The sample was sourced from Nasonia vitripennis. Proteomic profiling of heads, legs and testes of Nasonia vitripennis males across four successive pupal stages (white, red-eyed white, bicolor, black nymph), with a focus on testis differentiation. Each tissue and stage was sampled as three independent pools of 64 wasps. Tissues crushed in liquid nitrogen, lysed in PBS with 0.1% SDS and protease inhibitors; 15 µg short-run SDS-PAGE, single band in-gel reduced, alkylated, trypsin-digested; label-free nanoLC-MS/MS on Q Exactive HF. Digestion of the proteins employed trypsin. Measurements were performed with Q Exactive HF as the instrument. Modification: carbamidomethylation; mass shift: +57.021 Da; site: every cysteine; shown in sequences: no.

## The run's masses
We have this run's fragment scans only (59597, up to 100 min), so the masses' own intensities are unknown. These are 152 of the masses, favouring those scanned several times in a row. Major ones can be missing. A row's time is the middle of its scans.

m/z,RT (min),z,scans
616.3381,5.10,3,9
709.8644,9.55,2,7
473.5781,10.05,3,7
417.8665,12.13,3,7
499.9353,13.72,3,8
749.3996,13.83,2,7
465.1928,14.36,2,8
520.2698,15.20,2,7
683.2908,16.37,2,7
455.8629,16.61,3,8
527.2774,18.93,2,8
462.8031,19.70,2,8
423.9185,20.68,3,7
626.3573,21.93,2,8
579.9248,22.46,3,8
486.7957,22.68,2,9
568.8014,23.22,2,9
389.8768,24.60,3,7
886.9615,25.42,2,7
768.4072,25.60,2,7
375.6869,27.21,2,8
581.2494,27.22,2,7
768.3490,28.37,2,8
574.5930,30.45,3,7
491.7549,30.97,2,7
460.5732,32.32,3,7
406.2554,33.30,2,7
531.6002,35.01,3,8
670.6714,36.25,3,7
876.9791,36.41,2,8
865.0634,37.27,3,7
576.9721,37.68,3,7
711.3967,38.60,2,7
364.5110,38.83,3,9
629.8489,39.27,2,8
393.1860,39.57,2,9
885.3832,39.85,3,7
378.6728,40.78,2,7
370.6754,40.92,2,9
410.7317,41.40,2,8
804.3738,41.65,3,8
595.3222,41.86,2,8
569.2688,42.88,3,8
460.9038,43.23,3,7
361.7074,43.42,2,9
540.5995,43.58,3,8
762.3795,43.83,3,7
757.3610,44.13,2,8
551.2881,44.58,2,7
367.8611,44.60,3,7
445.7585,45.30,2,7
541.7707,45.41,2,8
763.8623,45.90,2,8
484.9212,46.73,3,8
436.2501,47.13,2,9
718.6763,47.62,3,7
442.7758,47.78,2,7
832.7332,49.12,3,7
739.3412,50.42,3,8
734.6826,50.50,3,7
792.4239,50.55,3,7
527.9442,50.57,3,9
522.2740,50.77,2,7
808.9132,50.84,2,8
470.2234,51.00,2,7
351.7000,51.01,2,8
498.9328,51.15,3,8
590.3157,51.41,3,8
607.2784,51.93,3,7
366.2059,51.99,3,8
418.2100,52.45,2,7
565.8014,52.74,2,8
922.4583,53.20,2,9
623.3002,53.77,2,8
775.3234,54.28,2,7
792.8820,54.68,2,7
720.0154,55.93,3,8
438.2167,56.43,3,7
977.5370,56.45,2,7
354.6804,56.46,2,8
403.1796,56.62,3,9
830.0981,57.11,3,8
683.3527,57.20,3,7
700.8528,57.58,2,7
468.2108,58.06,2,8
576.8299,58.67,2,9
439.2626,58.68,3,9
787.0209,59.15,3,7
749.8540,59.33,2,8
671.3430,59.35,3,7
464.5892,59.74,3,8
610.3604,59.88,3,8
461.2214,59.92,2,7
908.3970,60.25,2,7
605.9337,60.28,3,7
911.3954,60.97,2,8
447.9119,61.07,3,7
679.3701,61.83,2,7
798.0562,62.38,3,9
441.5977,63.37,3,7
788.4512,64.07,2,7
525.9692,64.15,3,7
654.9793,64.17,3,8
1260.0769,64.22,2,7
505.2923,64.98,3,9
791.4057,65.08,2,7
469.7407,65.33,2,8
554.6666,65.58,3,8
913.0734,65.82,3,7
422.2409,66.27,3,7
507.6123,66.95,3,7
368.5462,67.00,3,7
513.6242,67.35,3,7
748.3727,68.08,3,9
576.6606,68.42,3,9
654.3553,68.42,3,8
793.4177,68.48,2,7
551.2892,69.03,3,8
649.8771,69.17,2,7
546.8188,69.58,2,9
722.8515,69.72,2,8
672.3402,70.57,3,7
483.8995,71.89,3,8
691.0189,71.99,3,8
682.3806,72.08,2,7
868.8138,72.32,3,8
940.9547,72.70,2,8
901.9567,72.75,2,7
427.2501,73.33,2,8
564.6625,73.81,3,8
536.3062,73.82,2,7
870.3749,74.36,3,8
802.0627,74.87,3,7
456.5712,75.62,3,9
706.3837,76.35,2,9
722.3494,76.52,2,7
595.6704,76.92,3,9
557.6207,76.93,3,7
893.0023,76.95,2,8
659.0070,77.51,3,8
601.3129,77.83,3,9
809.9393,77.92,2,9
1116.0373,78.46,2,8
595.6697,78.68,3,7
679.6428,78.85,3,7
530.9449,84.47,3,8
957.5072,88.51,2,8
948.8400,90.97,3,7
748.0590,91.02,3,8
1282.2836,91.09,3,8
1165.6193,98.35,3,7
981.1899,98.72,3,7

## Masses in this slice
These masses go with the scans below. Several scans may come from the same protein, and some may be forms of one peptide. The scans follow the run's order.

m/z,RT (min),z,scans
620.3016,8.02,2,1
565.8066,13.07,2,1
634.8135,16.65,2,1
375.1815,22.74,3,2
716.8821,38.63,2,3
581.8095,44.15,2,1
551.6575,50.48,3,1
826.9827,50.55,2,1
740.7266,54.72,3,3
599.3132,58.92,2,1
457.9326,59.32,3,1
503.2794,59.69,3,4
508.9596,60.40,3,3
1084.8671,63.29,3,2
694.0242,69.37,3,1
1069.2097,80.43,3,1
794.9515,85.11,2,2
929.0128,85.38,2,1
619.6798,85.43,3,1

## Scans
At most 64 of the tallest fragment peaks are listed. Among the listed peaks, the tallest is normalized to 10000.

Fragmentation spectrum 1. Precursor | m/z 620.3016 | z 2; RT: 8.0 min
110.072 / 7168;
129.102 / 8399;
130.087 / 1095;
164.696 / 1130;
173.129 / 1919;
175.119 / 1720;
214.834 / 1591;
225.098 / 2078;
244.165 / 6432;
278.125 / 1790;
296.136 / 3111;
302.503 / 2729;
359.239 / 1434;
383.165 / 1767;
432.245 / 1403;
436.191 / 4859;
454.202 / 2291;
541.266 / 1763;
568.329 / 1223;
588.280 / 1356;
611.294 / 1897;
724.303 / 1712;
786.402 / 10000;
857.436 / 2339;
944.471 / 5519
Fragment annotation: 244.165: y2 +PK; 432.245: y4 +ST; 786.402: y8; 857.436: y9 +A; 944.471: y10 +S; 541.266: y11 2+ +H; 296.136: b3 +ASH; 383.165: b4 +S; 454.202: b5 +A; 129.102: y1-H2O; 130.087: y1-NH3; 278.125: b3-H2O; 436.191: b5-H2O; 611.294: prec-H2O 2+; 225.098: internal SH; 110.072: H immonium
Best candidate: ASHSAPAADSTPK, confident

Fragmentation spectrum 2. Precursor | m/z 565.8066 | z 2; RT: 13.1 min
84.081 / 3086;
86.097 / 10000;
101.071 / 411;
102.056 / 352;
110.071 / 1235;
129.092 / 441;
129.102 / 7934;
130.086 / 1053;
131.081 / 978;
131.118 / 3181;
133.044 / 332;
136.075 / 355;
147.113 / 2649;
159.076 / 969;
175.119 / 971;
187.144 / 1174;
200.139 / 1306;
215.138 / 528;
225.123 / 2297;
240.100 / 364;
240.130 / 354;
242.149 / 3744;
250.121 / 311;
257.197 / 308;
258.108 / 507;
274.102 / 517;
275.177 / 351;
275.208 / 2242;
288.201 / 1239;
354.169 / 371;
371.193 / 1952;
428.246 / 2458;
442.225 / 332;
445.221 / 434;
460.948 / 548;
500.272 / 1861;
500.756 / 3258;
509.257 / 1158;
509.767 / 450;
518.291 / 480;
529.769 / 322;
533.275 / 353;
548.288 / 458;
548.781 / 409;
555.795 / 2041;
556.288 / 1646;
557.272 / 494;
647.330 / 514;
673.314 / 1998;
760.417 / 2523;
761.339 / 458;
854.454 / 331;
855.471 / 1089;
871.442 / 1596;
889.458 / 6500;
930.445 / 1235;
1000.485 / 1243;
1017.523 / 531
Fragment annotation: 147.113: y1 +K; 275.208: y2 +K; 518.291: y4 +QD; 647.330: y5 +E; 760.417: y6 +L; 889.458: y7 +E; 1017.523: y8 +Q; 509.257: y8 2+; 242.149: b2 +IQ; 371.193: b3 +E; 129.102: y1-H2O; 130.086: y1-NH3; 257.197: y2-H2O; 871.442: y7-H2O; 1000.485: y8-NH3; 500.756: y8-NH3 2+; 225.123: b2-NH3; 354.169: b3-NH3; 258.108: internal QE; 84.081: K-NH3 immonium; 86.097: L/I immonium; 101.071: Q immonium; 102.056: E immonium
Best candidate: IQELEQDKK, confident

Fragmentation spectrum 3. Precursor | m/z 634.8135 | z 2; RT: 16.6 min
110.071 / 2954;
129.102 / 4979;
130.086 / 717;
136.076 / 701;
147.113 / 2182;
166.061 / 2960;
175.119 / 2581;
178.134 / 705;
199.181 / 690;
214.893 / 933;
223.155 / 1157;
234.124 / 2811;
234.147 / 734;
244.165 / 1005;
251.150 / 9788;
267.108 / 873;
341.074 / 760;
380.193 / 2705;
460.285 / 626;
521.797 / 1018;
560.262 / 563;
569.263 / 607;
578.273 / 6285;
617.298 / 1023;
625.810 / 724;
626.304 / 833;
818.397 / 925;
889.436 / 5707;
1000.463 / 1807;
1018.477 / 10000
Fragment annotation: 175.119: y1 +R; 460.285: y4 +ATI; 818.397: y7 +END; 889.436: y8 +A; 1018.477: y9 +E; 578.273: y10 2+ +H; 251.150: b2 +LH; 380.193: b3 +E; 1000.463: y9-H2O; 569.263: y10-H2O 2+; 223.155: a2; 625.810: prec-H2O 2+; 626.304: prec-NH3 2+; 267.108: internal HE; 110.071: H immonium
Best candidate: LHEAENDATIR, confident

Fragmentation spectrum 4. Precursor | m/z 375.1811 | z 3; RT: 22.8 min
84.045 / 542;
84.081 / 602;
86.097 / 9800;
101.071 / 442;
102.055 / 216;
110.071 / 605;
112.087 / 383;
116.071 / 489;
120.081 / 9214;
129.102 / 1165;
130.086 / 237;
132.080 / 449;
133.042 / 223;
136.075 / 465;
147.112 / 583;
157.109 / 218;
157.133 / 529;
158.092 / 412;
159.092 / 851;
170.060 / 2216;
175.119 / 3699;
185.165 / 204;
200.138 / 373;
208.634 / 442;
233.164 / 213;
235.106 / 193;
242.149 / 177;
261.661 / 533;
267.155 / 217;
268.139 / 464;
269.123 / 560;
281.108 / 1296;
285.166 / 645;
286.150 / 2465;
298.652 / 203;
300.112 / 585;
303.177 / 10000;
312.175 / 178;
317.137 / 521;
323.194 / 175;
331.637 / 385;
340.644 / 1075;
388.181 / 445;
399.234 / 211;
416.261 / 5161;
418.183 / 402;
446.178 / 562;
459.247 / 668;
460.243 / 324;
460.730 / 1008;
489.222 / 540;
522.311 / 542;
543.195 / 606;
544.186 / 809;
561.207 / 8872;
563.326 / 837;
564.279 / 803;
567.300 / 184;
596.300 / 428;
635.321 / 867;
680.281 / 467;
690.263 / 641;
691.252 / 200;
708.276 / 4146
Fragment annotation: 175.119: y1 +R; 303.177: y2 +Q; 416.261: y3 +I; 208.634: y3 2+; 563.326: y4 +F; 317.137: b2 +CR; 446.178: b3 +E; 561.207: b4 +D; 281.108: b4 2+; 708.276: b5 +F; 157.109: y1-H2O; 158.092: y1-NH3; 285.166: y2-H2O; 286.150: y2-NH3; 399.234: y3-NH3; 300.112: b2-NH3; 543.195: b4-H2O; 544.186: b4-NH3; 690.263: b5-H2O; 691.252: b5-NH3; 133.042: a1; 418.183: a3; 680.281: a5; 242.149: internal IQ; 84.045: E-H2O immonium; 86.097: L/I immonium; 101.071: Q immonium; 102.055: E immonium; 112.087: R-NH3 immonium; 120.081: F immonium
Best candidate: CREDFIQR, confident

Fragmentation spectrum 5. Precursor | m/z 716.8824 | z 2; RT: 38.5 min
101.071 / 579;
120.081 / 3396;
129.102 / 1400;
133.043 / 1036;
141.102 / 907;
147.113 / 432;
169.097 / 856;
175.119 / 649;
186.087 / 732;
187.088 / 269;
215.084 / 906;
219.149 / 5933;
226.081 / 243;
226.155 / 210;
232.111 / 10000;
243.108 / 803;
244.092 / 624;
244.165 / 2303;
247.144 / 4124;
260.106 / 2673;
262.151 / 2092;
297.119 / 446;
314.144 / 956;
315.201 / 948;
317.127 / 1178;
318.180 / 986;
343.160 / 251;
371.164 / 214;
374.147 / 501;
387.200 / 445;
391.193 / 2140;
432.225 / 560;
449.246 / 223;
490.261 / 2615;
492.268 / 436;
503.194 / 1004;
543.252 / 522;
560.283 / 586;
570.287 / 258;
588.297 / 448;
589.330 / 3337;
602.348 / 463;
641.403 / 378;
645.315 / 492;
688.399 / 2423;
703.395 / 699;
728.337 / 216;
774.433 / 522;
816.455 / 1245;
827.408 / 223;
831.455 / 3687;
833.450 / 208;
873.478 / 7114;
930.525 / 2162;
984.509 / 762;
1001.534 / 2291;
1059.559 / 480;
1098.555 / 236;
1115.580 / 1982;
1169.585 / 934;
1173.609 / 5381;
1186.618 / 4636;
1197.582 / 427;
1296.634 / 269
Fragment annotation: 175.119: y1 +R; 262.151: y2 +S; 391.193: y3 +E; 490.261: y4 +V; 589.330: y5 +V; 688.399: y6 +V; 816.455: y7 +Q; 873.478: y8 +G; 1001.534: y9 +Q; 1115.580: y10 +N; 1186.618: y11 +A; 247.144: b2 +FV; 318.180: b3 +A; 432.225: b4 +N; 560.283: b5 +Q; 984.509: y9-NH3; 492.268: y9-H2O 2+; 1098.555: y10-NH3; 1169.585: y11-NH3; 543.252: b5-NH3; 728.337: b7-NH3; 827.408: b8-NH3; 219.149: a2; 186.087: internal AN; 243.108: internal NQ; 314.144: internal ANQ; 371.164: internal ANQG; 101.071: Q immonium; 120.081: F immonium
Best candidate: FVANQGQVVVESR, confident
Probable second peptide in the scan: CVGGEVGATSSLAPK/2 at m/z 716.86, with 147.113: y1; 244.165: y2; 260.106: b2; 315.201: y3; 317.127: b3; 374.147: b4; 503.194: b5; 602.348: y6; 703.395: y7; 774.433: y8; 831.455: y9; 930.525: y10; 1059.559: y11; 1173.609: y13

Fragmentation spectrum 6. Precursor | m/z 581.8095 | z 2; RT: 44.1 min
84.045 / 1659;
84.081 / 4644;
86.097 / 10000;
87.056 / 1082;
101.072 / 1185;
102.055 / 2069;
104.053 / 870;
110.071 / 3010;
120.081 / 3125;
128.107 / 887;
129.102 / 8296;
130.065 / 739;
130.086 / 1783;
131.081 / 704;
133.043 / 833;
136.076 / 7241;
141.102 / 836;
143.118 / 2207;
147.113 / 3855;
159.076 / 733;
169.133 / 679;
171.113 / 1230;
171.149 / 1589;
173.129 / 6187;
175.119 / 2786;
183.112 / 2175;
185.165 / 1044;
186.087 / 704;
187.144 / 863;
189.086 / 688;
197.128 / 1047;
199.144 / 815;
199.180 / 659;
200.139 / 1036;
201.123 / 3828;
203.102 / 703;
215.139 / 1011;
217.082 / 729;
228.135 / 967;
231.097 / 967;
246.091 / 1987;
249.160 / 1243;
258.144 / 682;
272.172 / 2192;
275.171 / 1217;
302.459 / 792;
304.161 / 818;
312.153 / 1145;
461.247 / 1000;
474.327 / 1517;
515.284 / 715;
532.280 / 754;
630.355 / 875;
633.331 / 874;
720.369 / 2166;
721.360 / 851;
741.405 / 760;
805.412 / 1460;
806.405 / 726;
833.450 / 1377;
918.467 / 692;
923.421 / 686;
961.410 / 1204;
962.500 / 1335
Fragment annotation: 147.113: y1 +K; 275.171: y2 +Q; 461.247: y3 +W; 532.280: y4 +A; 633.331: y5 +T; 720.369: y6 +S; 833.450: y7 +L; 962.500: y8 +E; 201.123: b2 +VT; 129.102: y1-H2O; 130.086: y1-NH3; 258.144: y2-NH3; 183.112: b2-H2O; 312.153: b3-H2O; 173.129: a2; 84.045: E-H2O immonium; 84.081: K-NH3 immonium; 86.097: L/I immonium; 101.072: Q immonium; 102.055: E immonium
Best candidate: VTELSTAWQK, confident

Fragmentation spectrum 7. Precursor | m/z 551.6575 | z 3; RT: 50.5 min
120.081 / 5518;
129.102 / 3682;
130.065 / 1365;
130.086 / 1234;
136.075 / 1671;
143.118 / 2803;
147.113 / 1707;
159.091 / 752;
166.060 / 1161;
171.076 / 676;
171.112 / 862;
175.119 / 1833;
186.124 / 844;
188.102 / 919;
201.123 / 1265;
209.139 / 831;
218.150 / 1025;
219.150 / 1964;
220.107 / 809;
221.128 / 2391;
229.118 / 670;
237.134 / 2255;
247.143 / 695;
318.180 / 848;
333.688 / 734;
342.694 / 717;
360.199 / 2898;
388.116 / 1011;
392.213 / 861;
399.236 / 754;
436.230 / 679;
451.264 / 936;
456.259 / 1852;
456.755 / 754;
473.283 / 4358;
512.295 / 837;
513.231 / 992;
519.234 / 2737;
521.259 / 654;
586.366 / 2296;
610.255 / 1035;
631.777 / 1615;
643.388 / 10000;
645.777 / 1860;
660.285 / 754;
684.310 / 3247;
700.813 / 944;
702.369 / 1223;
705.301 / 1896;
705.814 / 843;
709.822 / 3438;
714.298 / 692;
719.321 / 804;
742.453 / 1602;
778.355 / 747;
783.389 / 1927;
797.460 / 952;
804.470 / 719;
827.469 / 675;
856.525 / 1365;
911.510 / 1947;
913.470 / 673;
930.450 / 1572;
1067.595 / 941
Fragment annotation: 175.119: y1 +R; 360.199: y3 +AN; 473.283: y4 +L; 586.366: y5 +L; 643.388: y6 +G; 742.453: y7 +V; 512.295: b4; 342.694: b6 2+ +TA; 797.460: b7 +L; 399.236: b7 2+; 911.510: b8 +N; 456.259: b8 2+; 1067.595: b10 +VG; 333.688: b6-H2O 2+; 120.081: F immonium
Best candidate: KFVHTALNVGLLANR, confident
Probable second peptide in the scan: GIFVYETGSK/2 at m/z 550.79, with 147.113: y1; 171.112: b2; 318.180: b3; 392.213: y4; 521.259: y5; 783.389: y7; 930.450: y8

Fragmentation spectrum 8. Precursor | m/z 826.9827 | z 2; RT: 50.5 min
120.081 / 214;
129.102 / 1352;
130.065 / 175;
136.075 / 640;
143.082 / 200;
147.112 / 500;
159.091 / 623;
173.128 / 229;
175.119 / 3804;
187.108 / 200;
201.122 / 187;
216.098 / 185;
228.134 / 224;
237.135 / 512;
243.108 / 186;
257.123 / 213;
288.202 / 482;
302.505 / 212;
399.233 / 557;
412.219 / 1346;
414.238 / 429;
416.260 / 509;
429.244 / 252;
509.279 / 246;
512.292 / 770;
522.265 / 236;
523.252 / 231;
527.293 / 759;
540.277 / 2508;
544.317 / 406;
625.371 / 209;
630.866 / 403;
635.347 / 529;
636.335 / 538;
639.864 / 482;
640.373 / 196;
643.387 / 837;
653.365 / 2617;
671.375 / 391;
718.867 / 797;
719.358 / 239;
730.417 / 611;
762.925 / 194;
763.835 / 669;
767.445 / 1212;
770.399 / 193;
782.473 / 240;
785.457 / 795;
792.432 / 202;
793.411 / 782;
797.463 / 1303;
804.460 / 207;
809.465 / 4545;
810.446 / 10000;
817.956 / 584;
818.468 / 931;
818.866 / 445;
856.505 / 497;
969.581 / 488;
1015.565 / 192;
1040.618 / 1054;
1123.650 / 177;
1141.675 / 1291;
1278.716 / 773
Same neutral mass as scan 7, in a different charge state and at about the same time. Recurring here: scan 7's b4, b7, b7 2+, y1 and y6.
Fragment annotation: 175.119: y1 +R; 643.387: y6; 856.505: y8 +NV; 969.581: y9 +L; 1040.618: y10 +A; 1141.675: y11 +T; 1278.716: y12 +H; 639.864: y12 2+; 762.925: y14 2+ +FV; 512.292: b4; 797.463: b7 +TAL; 399.233: b7 2+; 1123.650: y11-H2O; 630.866: y12-H2O 2+; 818.468: prec-NH3 2+; 120.081: F immonium
Best candidate: KFVHTALNVGLLANR, confident

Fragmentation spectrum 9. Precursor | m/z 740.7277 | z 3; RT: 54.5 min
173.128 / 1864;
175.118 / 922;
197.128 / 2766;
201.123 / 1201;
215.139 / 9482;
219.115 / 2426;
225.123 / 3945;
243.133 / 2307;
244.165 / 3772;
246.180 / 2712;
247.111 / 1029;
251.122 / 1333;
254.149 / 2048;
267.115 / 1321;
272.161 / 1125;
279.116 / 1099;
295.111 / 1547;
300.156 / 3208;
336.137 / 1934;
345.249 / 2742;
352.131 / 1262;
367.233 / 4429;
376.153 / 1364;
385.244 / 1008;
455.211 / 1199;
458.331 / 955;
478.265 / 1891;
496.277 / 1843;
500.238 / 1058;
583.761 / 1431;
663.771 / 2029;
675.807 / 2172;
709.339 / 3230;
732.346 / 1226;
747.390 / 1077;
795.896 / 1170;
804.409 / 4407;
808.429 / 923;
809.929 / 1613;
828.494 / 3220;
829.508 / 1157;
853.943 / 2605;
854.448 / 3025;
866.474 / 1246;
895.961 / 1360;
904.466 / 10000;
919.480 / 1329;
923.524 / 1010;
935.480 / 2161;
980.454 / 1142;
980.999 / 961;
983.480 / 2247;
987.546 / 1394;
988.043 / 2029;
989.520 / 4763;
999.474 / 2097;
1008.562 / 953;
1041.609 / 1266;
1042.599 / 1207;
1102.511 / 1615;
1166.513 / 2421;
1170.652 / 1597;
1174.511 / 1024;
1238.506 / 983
Fragment annotation: 246.180: y2 +VK; 345.249: y3 +V; 173.128: y3 2+; 458.331: y4 +I; 828.494: y8; 1041.609: y10 +NV; 1170.652: y11 +E; 747.390: y14 2+ +EGH; 804.409: y15 2+ +N; 853.943: y16 2+ +V; 904.466: y17 2+ +T; 989.520: y19 2+ +GI; 243.133: b2 +EL; 300.156: b3 +G; 795.896: y15-NH3 2+; 895.961: y17-NH3 2+; 980.999: y19-NH3 2+; 225.123: b2-H2O; 496.277: b5-H2O; 215.139: a2; 272.161: a3; 201.123: internal TV; 385.244: internal LGIT; 854.448: y16 2+ 13C
Best candidate: ELGITVNEGHENVGQNAIVVK, confident

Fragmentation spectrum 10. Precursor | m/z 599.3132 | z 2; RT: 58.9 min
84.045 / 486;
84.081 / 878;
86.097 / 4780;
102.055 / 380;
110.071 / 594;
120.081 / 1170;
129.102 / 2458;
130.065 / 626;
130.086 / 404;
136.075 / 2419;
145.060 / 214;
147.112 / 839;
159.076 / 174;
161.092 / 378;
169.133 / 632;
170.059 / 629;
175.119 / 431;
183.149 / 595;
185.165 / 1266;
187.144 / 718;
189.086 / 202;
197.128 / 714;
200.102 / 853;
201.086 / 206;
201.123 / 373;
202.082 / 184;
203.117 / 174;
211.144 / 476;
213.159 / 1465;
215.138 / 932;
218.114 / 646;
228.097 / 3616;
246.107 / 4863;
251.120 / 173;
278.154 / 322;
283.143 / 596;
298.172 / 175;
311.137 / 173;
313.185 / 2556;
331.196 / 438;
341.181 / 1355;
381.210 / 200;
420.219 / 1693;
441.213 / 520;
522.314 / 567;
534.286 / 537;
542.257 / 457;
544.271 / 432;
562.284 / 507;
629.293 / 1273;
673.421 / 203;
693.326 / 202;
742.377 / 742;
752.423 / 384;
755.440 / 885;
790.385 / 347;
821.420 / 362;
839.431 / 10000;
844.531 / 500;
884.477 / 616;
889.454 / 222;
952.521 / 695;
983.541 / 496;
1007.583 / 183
Fragment annotation: 147.112: y1 +K; 278.154: y2 +M; 441.213: y3 +Y; 542.257: y4 +T; 629.293: y5 +S; 742.377: y6 +L; 839.431: y7 +P; 420.219: y7 2+; 952.521: y8 +L; 145.060: b2 +SG; 246.107: b3 +T; 129.102: y1-H2O; 130.086: y1-NH3; 821.420: y7-H2O; 228.097: b3-H2O; 341.181: b4-H2O; 218.114: a3; 159.076: internal GT; 161.092: internal ST-CO; 183.149: internal LP-CO; 187.144: internal TL-CO; 189.086: internal ST; 197.128: internal TL-H2O; 201.123: internal LS; 211.144: internal LP; 215.138: internal TL; 298.172: internal PLS; 562.284: internal PLSTY; 693.326: internal PLSTYM; 84.081: K-NH3 immonium; 86.097: L/I immonium; 136.075: Y immonium
Best candidate: SGTLPLSTYMK, confident

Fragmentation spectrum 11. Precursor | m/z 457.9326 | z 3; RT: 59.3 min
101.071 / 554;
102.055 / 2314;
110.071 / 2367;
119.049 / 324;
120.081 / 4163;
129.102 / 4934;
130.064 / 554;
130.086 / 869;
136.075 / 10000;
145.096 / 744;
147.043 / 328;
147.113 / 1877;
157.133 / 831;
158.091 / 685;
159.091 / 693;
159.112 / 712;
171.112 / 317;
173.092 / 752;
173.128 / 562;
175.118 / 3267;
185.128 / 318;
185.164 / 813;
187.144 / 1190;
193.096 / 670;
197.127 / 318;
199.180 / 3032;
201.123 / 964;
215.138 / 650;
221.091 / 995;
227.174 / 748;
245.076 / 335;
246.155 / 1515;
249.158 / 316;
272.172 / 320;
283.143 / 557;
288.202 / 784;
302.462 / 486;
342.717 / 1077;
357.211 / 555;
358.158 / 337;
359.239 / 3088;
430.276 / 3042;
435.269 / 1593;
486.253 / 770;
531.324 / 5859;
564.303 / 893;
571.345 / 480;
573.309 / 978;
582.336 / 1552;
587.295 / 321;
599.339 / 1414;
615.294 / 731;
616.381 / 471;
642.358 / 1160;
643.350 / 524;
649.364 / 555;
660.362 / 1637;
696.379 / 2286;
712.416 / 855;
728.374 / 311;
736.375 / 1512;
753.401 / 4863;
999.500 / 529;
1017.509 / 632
Fragment annotation: 175.118: y1 +R; 246.155: y2 +A; 359.239: y3 +L; 430.276: y4 +A; 531.324: y5 +T; 660.362: y6 +E; 1017.509: y9 +DEL; 573.309: y10 2+ +K; 227.174: b2 +LL; 599.339: b5 +KDE; 712.416: b6 +L; 158.091: y1-NH3; 642.358: y6-H2O; 999.500: y9-H2O; 564.303: y10-H2O 2+; 199.180: a2; 571.345: a5; 357.211: internal LKD; 358.158: internal DEL; 486.253: internal LKDE; 102.055: E immonium
Best candidate: LLKDELETALAR, confident
Probable second peptide in the scan: YGNFFIR/2 at m/z 458.74, with 221.091: b2; 288.202: y2; 435.269: y3; 582.336: y4; 696.379: y5; 753.401: y6

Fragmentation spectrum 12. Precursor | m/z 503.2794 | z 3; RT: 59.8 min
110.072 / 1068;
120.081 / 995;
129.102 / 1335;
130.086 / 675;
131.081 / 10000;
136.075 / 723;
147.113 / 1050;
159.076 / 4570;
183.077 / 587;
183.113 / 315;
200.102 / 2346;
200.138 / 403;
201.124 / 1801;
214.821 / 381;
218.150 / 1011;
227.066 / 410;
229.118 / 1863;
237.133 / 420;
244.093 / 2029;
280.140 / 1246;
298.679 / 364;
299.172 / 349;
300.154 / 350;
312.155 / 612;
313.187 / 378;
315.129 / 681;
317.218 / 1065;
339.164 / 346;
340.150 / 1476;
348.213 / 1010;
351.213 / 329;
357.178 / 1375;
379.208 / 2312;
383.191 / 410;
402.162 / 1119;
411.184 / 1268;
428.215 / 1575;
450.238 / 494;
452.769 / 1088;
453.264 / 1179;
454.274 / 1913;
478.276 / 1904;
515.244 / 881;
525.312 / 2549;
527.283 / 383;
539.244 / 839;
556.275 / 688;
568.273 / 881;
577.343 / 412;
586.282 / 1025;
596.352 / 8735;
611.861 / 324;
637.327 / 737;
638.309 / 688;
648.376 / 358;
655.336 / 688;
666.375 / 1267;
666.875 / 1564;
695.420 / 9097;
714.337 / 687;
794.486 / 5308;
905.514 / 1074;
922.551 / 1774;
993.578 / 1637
Fragment annotation: 147.113: y1 +K; 218.150: y2 +A; 317.218: y3 +V; 454.274: y4 +H; 525.312: y5 +A; 596.352: y6 +A; 298.679: y6 2+; 695.420: y7 +V; 348.213: y7 2+; 794.486: y8 +V; 922.551: y9 +Q; 993.578: y10 +A; 159.076: b2 +SA; 402.162: b4 +QD; 515.244: b5 +L; 586.282: b6 +A; 714.337: b7 +Q; 129.102: y1-H2O; 130.086: y1-NH3; 200.138: y2-H2O; 201.124: y2-NH3; 905.514: y9-NH3; 453.264: y9-NH3 2+; 666.375: y13-H2O 2+; 568.273: b6-H2O; 637.327: b13-NH3 2+; 131.081: a2; 200.102: internal AQ; 229.118: internal DL; 237.133: internal HV; 244.093: internal QD; 280.140: internal AAH; 299.172: internal AQV; 300.154: internal DLA; 313.187: internal LAQ; 315.129: internal AQD; 357.178: internal QDL; 379.208: internal VAAH; 428.215: internal AQDL; 110.072: H immonium; 666.875: y13-H2O 2+ 13C
Best candidate: SAQDLAQVVAAHVAK, confident

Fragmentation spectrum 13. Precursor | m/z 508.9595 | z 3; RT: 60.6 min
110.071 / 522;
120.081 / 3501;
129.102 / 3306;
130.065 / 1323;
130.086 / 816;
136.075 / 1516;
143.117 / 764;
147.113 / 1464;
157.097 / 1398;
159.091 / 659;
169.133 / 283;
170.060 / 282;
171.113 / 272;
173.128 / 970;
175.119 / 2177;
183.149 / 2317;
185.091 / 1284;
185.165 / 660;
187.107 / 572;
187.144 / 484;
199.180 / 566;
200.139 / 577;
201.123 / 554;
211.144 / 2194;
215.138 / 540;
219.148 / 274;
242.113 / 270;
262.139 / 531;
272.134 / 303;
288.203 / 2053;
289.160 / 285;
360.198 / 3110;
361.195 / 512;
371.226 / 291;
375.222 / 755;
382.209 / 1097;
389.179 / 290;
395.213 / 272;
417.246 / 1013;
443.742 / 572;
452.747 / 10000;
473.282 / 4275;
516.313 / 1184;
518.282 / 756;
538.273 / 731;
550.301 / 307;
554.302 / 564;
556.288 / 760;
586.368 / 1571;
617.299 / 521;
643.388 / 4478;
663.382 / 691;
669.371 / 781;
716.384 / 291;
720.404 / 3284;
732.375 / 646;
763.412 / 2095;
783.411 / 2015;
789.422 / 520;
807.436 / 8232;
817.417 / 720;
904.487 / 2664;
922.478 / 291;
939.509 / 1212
Against scan 7, the neutral mass is about 128.09 Da lighter. Recurring here: scan 7's y1, y3, y4, y5 and y6. Shifted by that mass: scan 7's b7 to 669.371 (b6 here), b8 to 783.411 (b7 here), b10 to 939.509 (b9 here).
Fragment annotation: 175.119: y1 +R; 289.160: y2 +N; 360.198: y3 +A; 473.282: y4 +L; 586.368: y5 +L; 643.388: y6 +G; 556.288: b5; 669.371: b6 +L; 783.411: b7 +N; 939.509: b9 +VG; 272.134: y2-NH3; 538.273: b5-H2O; 922.478: b9-NH3; 518.282: b10-NH3 2+; 219.148: a2; 110.071: H immonium; 120.081: F immonium
Best candidate: FVHTALNVGLLANR, confident

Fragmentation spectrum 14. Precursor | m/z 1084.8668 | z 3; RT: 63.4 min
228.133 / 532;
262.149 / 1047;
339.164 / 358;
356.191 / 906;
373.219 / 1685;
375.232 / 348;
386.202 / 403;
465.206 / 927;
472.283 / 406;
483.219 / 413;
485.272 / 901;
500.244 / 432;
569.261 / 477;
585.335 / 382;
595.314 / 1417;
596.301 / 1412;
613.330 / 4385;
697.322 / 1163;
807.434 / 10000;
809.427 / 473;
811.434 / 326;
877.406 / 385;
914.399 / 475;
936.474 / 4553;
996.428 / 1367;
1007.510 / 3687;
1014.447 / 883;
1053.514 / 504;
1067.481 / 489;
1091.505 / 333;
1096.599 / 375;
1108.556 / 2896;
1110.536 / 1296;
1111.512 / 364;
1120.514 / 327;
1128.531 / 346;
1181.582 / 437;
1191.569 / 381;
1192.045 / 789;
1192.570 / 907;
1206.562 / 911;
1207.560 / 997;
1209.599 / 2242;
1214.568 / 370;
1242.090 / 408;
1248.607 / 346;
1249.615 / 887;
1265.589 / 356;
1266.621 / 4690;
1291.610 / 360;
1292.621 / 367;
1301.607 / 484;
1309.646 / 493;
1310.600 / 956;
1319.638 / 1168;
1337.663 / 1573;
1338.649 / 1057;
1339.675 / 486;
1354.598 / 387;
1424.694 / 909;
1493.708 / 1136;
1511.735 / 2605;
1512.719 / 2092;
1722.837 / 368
Fragment annotation: nothing assigned
Best candidate: unidentified

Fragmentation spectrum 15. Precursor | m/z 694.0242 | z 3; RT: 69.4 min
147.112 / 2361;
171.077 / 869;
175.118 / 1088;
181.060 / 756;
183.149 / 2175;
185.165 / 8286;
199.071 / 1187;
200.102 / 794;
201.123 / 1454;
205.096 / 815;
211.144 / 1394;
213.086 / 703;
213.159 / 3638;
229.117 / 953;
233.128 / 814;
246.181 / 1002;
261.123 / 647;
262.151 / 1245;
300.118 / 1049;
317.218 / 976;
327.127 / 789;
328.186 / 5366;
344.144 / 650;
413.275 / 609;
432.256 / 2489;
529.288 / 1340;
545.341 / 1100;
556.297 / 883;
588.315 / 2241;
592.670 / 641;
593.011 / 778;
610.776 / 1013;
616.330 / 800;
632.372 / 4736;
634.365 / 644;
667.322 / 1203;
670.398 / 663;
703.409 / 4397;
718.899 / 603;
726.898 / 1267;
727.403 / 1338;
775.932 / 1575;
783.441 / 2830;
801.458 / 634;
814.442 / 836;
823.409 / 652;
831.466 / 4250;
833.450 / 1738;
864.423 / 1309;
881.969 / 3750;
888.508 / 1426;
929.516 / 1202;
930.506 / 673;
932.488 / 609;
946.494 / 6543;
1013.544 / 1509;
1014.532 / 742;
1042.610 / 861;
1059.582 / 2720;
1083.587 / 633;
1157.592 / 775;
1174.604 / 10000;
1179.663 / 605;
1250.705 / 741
Fragment annotation: 147.112: y1 +K; 246.181: y2 +V; 317.218: y3 +A; 801.458: y7; 929.516: y8 +Q; 1042.610: y9 +L; 1179.663: y10 +H; 1250.705: y11 +A; 718.899: y13 2+ +SV; 775.932: y14 2+ +N; 833.450: y15 2+ +D; 881.969: y16 2+ +P; 588.315: y16 3+; 932.488: y17 2+ +T; 413.275: y4-NH3; 199.071: b2-H2O; 300.118: b3-H2O
Best candidate: ESTPDNSVAHLQEELIAVK, confident
Probable second peptide in the scan: VIDLDQASLGLSR/2 at m/z 693.88, with 175.118: y1; 213.159: b2; 262.151: y2; 328.186: b3; 432.256: y4; 545.341: y5; 556.297: b5; 632.372: y6; 703.409: y7; 831.466: y8; 946.494: y9; 1059.582: y10; 1174.604: y11

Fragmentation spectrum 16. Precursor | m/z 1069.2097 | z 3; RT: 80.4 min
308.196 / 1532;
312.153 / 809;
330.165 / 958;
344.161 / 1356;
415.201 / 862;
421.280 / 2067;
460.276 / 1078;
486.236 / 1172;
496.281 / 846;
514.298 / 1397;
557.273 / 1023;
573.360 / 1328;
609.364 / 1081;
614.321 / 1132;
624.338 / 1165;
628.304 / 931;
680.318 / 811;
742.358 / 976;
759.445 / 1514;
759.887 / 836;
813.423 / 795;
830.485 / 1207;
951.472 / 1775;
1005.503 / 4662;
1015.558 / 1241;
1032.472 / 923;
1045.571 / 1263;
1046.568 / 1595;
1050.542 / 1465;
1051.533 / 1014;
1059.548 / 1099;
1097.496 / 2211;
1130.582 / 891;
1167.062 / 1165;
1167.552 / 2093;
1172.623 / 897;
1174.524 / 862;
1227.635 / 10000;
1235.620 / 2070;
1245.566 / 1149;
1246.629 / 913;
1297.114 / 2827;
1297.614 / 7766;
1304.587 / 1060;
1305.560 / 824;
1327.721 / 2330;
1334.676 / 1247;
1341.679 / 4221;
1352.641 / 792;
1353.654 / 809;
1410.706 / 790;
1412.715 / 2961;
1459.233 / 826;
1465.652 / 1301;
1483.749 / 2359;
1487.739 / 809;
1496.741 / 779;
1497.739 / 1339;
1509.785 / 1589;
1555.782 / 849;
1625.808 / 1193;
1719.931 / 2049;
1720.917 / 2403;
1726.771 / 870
Fragment annotation: 460.276: y4; 573.360: y5 +I; 759.445: y6 +W; 830.485: y7 +A; 1015.558: y9 +NA; 1130.582: y10 +D; 1227.635: y11 +P; 614.321: y11 2+; 1341.679: y12 +N; 1412.715: y13 +A; 1483.749: y14 +A; 1625.808: y16 +AA; 813.423: y16 2+; 680.318: b6; 951.472: b9 +TGI; 1050.542: b10 +V; 1235.620: b12 +NA; 557.273: y10-NH3 2+; 344.161: internal PVM[Oxidation]; 415.201: internal APVM[Oxidation]; 486.236: internal PVM[Oxidation]AA
Best candidate: SDKYSVTGIVNAPVM[Oxidation]AAAANPDNAAWIELAK picked at isotope +2, confident

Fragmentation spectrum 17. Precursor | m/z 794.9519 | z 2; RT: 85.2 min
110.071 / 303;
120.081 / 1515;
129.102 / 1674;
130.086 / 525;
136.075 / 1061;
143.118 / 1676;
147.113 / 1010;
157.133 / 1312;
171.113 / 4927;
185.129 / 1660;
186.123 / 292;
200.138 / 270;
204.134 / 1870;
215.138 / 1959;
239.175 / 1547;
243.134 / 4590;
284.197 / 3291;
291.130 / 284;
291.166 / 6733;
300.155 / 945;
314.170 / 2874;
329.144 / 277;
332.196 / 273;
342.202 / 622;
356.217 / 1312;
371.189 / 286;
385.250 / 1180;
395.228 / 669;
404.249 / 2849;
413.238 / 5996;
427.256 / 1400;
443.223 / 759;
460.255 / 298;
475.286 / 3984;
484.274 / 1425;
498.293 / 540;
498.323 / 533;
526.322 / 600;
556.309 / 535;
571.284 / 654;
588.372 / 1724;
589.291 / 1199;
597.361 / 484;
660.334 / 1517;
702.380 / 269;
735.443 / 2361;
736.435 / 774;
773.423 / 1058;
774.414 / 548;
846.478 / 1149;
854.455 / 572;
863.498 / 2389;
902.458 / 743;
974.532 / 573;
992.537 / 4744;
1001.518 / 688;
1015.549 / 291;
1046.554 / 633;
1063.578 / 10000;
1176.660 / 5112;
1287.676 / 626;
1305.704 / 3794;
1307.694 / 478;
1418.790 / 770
Fragment annotation: 147.113: y1 +K; 204.134: y2 +G; 291.166: y3 +S; 404.249: y4 +I; 475.286: y5 +A; 588.372: y6 +L; 735.443: y7 +F; 863.498: y8 +Q; 992.537: y9 +E; 1063.578: y10 +A; 1176.660: y11 +I; 1305.704: y12 +E; 1418.790: y13 +I; 171.113: b2 +VA; 284.197: b3 +I; 413.238: b4 +E; 526.322: b5 +I; 597.361: b6 +A; 854.455: b8 +EQ; 129.102: y1-H2O; 130.086: y1-NH3; 186.123: y2-H2O; 846.478: y8-NH3; 974.532: y9-H2O; 1046.554: y10-NH3; 395.228: b4-H2O; 143.118: a2; 157.133: internal AI-CO; 185.129: internal AI; 215.138: internal IE-CO; 243.134: internal IE; 314.170: internal AIE; 329.144: internal AEQ; 332.196: internal FLA; 356.217: internal IEI; 427.256: internal AIEI; 460.255: internal QFLA; 120.081: F immonium
Best candidate: VAIEIAEQFLAISGK, confident

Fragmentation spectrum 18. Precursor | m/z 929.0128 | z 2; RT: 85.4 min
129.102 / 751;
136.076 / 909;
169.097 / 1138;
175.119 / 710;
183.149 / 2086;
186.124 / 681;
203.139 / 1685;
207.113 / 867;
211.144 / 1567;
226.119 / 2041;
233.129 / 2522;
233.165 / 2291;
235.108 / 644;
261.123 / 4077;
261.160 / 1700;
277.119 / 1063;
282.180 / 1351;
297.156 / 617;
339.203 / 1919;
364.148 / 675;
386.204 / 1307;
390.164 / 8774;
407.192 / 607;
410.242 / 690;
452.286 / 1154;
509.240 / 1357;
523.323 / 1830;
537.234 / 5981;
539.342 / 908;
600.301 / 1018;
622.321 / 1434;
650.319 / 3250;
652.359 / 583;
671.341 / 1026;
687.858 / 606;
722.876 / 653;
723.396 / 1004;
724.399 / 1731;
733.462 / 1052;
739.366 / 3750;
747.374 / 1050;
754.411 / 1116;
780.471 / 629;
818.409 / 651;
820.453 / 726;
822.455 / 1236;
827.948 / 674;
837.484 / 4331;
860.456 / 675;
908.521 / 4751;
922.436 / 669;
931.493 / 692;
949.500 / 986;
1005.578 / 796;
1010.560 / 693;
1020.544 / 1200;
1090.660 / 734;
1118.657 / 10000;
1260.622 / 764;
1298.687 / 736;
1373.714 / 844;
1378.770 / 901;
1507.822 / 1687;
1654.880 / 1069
Fragment annotation: 203.139: y2 +IA; 739.366: y6; 949.500: y8 +PI; 1020.544: y9 +A; 186.124: b2 +GK; 386.204: b4 +EA; 724.399: b7 +PQL; 837.484: b8 +L; 908.521: b9 +A; 1005.578: b10 +P; 1118.657: b11 +I; 1378.770: b13 +PY; 1507.822: b14 +E; 754.411: b14 2+; 1654.880: b15 +F; 827.948: b15 2+; 931.493: y8-H2O; 169.097: b2-NH3; 297.156: b3-H2O; 820.453: b8-NH3; 410.242: b8-H2O 2+; 1090.660: a11; 282.180: internal LAP; 339.203: internal PQL; 390.164: internal PYE; 452.286: internal PQLL; 523.323: internal PQLLA; 537.234: internal PYEF; 600.301: internal PIPYE; 650.319: internal PYEFI; 747.374: internal PIPYEF; 136.076: Y immonium
Best candidate: GKEAPQLLAPIPYEFIA, confident

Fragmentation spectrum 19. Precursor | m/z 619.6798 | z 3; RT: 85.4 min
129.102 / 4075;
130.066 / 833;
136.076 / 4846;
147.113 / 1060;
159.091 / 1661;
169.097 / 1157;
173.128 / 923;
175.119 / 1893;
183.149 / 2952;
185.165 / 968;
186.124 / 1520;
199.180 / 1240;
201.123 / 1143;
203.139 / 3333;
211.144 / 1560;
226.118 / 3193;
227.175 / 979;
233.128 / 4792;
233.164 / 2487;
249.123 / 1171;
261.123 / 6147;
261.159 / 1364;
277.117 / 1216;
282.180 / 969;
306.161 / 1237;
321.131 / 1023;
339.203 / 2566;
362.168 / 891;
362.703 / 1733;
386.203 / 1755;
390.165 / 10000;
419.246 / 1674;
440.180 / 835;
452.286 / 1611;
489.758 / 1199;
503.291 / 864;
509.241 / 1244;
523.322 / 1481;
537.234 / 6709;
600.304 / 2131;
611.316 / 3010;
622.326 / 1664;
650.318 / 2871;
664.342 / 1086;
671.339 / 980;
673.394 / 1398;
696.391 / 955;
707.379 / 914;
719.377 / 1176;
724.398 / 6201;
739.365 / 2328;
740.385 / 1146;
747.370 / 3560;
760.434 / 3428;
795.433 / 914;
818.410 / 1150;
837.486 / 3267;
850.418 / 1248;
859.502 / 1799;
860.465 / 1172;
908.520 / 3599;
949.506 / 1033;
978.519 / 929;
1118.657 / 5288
Same neutral mass as scan 18, in a different charge state and at about the same time. Recurring here: scan 18's b4, b7, b8, b9, b11, y2, y6 and y8.
Fragment annotation: 203.139: y2 +IA; 739.365: y6; 949.506: y8 +PI; 186.124: b2 +GK; 386.203: b4 +EA; 611.316: b6 +PQ; 306.161: b6 2+; 724.398: b7 +L; 362.703: b7 2+; 837.486: b8 +L; 419.246: b8 2+; 908.520: b9 +A; 503.291: b10 2+ +P; 1118.657: b11 +I; 169.097: b2-NH3; 233.128: b5-H2O 2+; 707.379: b7-NH3; 282.180: internal LAP; 339.203: internal PQL; 390.165: internal PYE; 440.180: internal YEF; 452.286: internal PQLL; 523.322: internal PQLLA; 537.234: internal PYEF; 600.304: internal PIPYE; 650.318: internal PYEFI; 747.370: internal PIPYEF; 136.076: Y immonium
Best candidate: GKEAPQLLAPIPYEFIA, confident

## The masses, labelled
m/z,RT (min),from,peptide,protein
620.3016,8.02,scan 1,ASHSAPAADSTPK,Rab-GAP TBC domain-containing protein (A0A7M7H617)
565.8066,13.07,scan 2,IQELEQDKK,Rab-GAP TBC domain-containing protein (A0A7M7H617)
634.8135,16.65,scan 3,LHEAENDATIR,Rab-GAP TBC domain-containing protein (A0A7M7H617)
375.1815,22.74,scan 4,CREDFIQR,Large ribosomal subunit protein eL21 (A0A7M7LK22)
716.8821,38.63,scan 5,FVANQGQVVVESR,D-3-phosphoglycerate dehydrogenase (A0A7M7G255)
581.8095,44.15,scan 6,VTELSTAWQK,Rab-GAP TBC domain-containing protein (A0A7M7H617)
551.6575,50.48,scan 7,KFVHTALNVGLLANR,D-3-phosphoglycerate dehydrogenase (A0A7M7G255)
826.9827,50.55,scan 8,KFVHTALNVGLLANR,D-3-phosphoglycerate dehydrogenase (A0A7M7G255)
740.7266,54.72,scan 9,ELGITVNEGHENVGQNAIVVK,D-3-phosphoglycerate dehydrogenase (A0A7M7G255)
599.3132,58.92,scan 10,SGTLPLSTYMK,Large ribosomal subunit protein eL21 (A0A7M7LK22)
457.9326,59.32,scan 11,LLKDELETALAR,Rab-GAP TBC domain-containing protein (A0A7M7H617)
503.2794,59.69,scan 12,SAQDLAQVVAAHVAK,D-3-phosphoglycerate dehydrogenase (A0A7M7G255)
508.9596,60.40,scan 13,FVHTALNVGLLANR,D-3-phosphoglycerate dehydrogenase (A0A7M7G255)
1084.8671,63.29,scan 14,unknown,-
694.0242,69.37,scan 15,ESTPDNSVAHLQEELIAVK,Rab-GAP TBC domain-containing protein (A0A7M7H617)
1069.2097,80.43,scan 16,SDKYSVTGIVNAPVM[Oxidation]AAAANPDNAAWIELAK picked at isotope +2,D-3-phosphoglycerate dehydrogenase (A0A7M7G255)
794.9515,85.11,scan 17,VAIEIAEQFLAISGK,D-3-phosphoglycerate dehydrogenase (A0A7M7G255)
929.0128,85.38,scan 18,GKEAPQLLAPIPYEFIA,Large ribosomal subunit protein eL21 (A0A7M7LK22)
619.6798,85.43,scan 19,GKEAPQLLAPIPYEFIA,Large ribosomal subunit protein eL21 (A0A7M7LK22)

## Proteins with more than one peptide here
- Scans 1, 2, 3, 6, 11 and 15: 6 peptides of Rab-GAP TBC domain-containing protein (A0A7M7H617). These scans cover residues 562-572, 578-586, 590-608, 625-634, 641-653 and 716-727 of its 875 residues.
- Scans 4, 10, 18 and 19: 3 peptides of Large ribosomal subunit protein eL21 (100115144, A0A7M7LK22). These scans cover residues 22-32, 101-108 and 143-159 of its 159 residues.
- Scans 5, 7, 8, 9, 12, 13, 16 and 17: 7 peptides of D-3-phosphoglycerate dehydrogenase (100116297, A0A7M7G255). These scans cover residues 297-342, 351-363, 373-387, 403-423 and 465-479 of its 511 residues.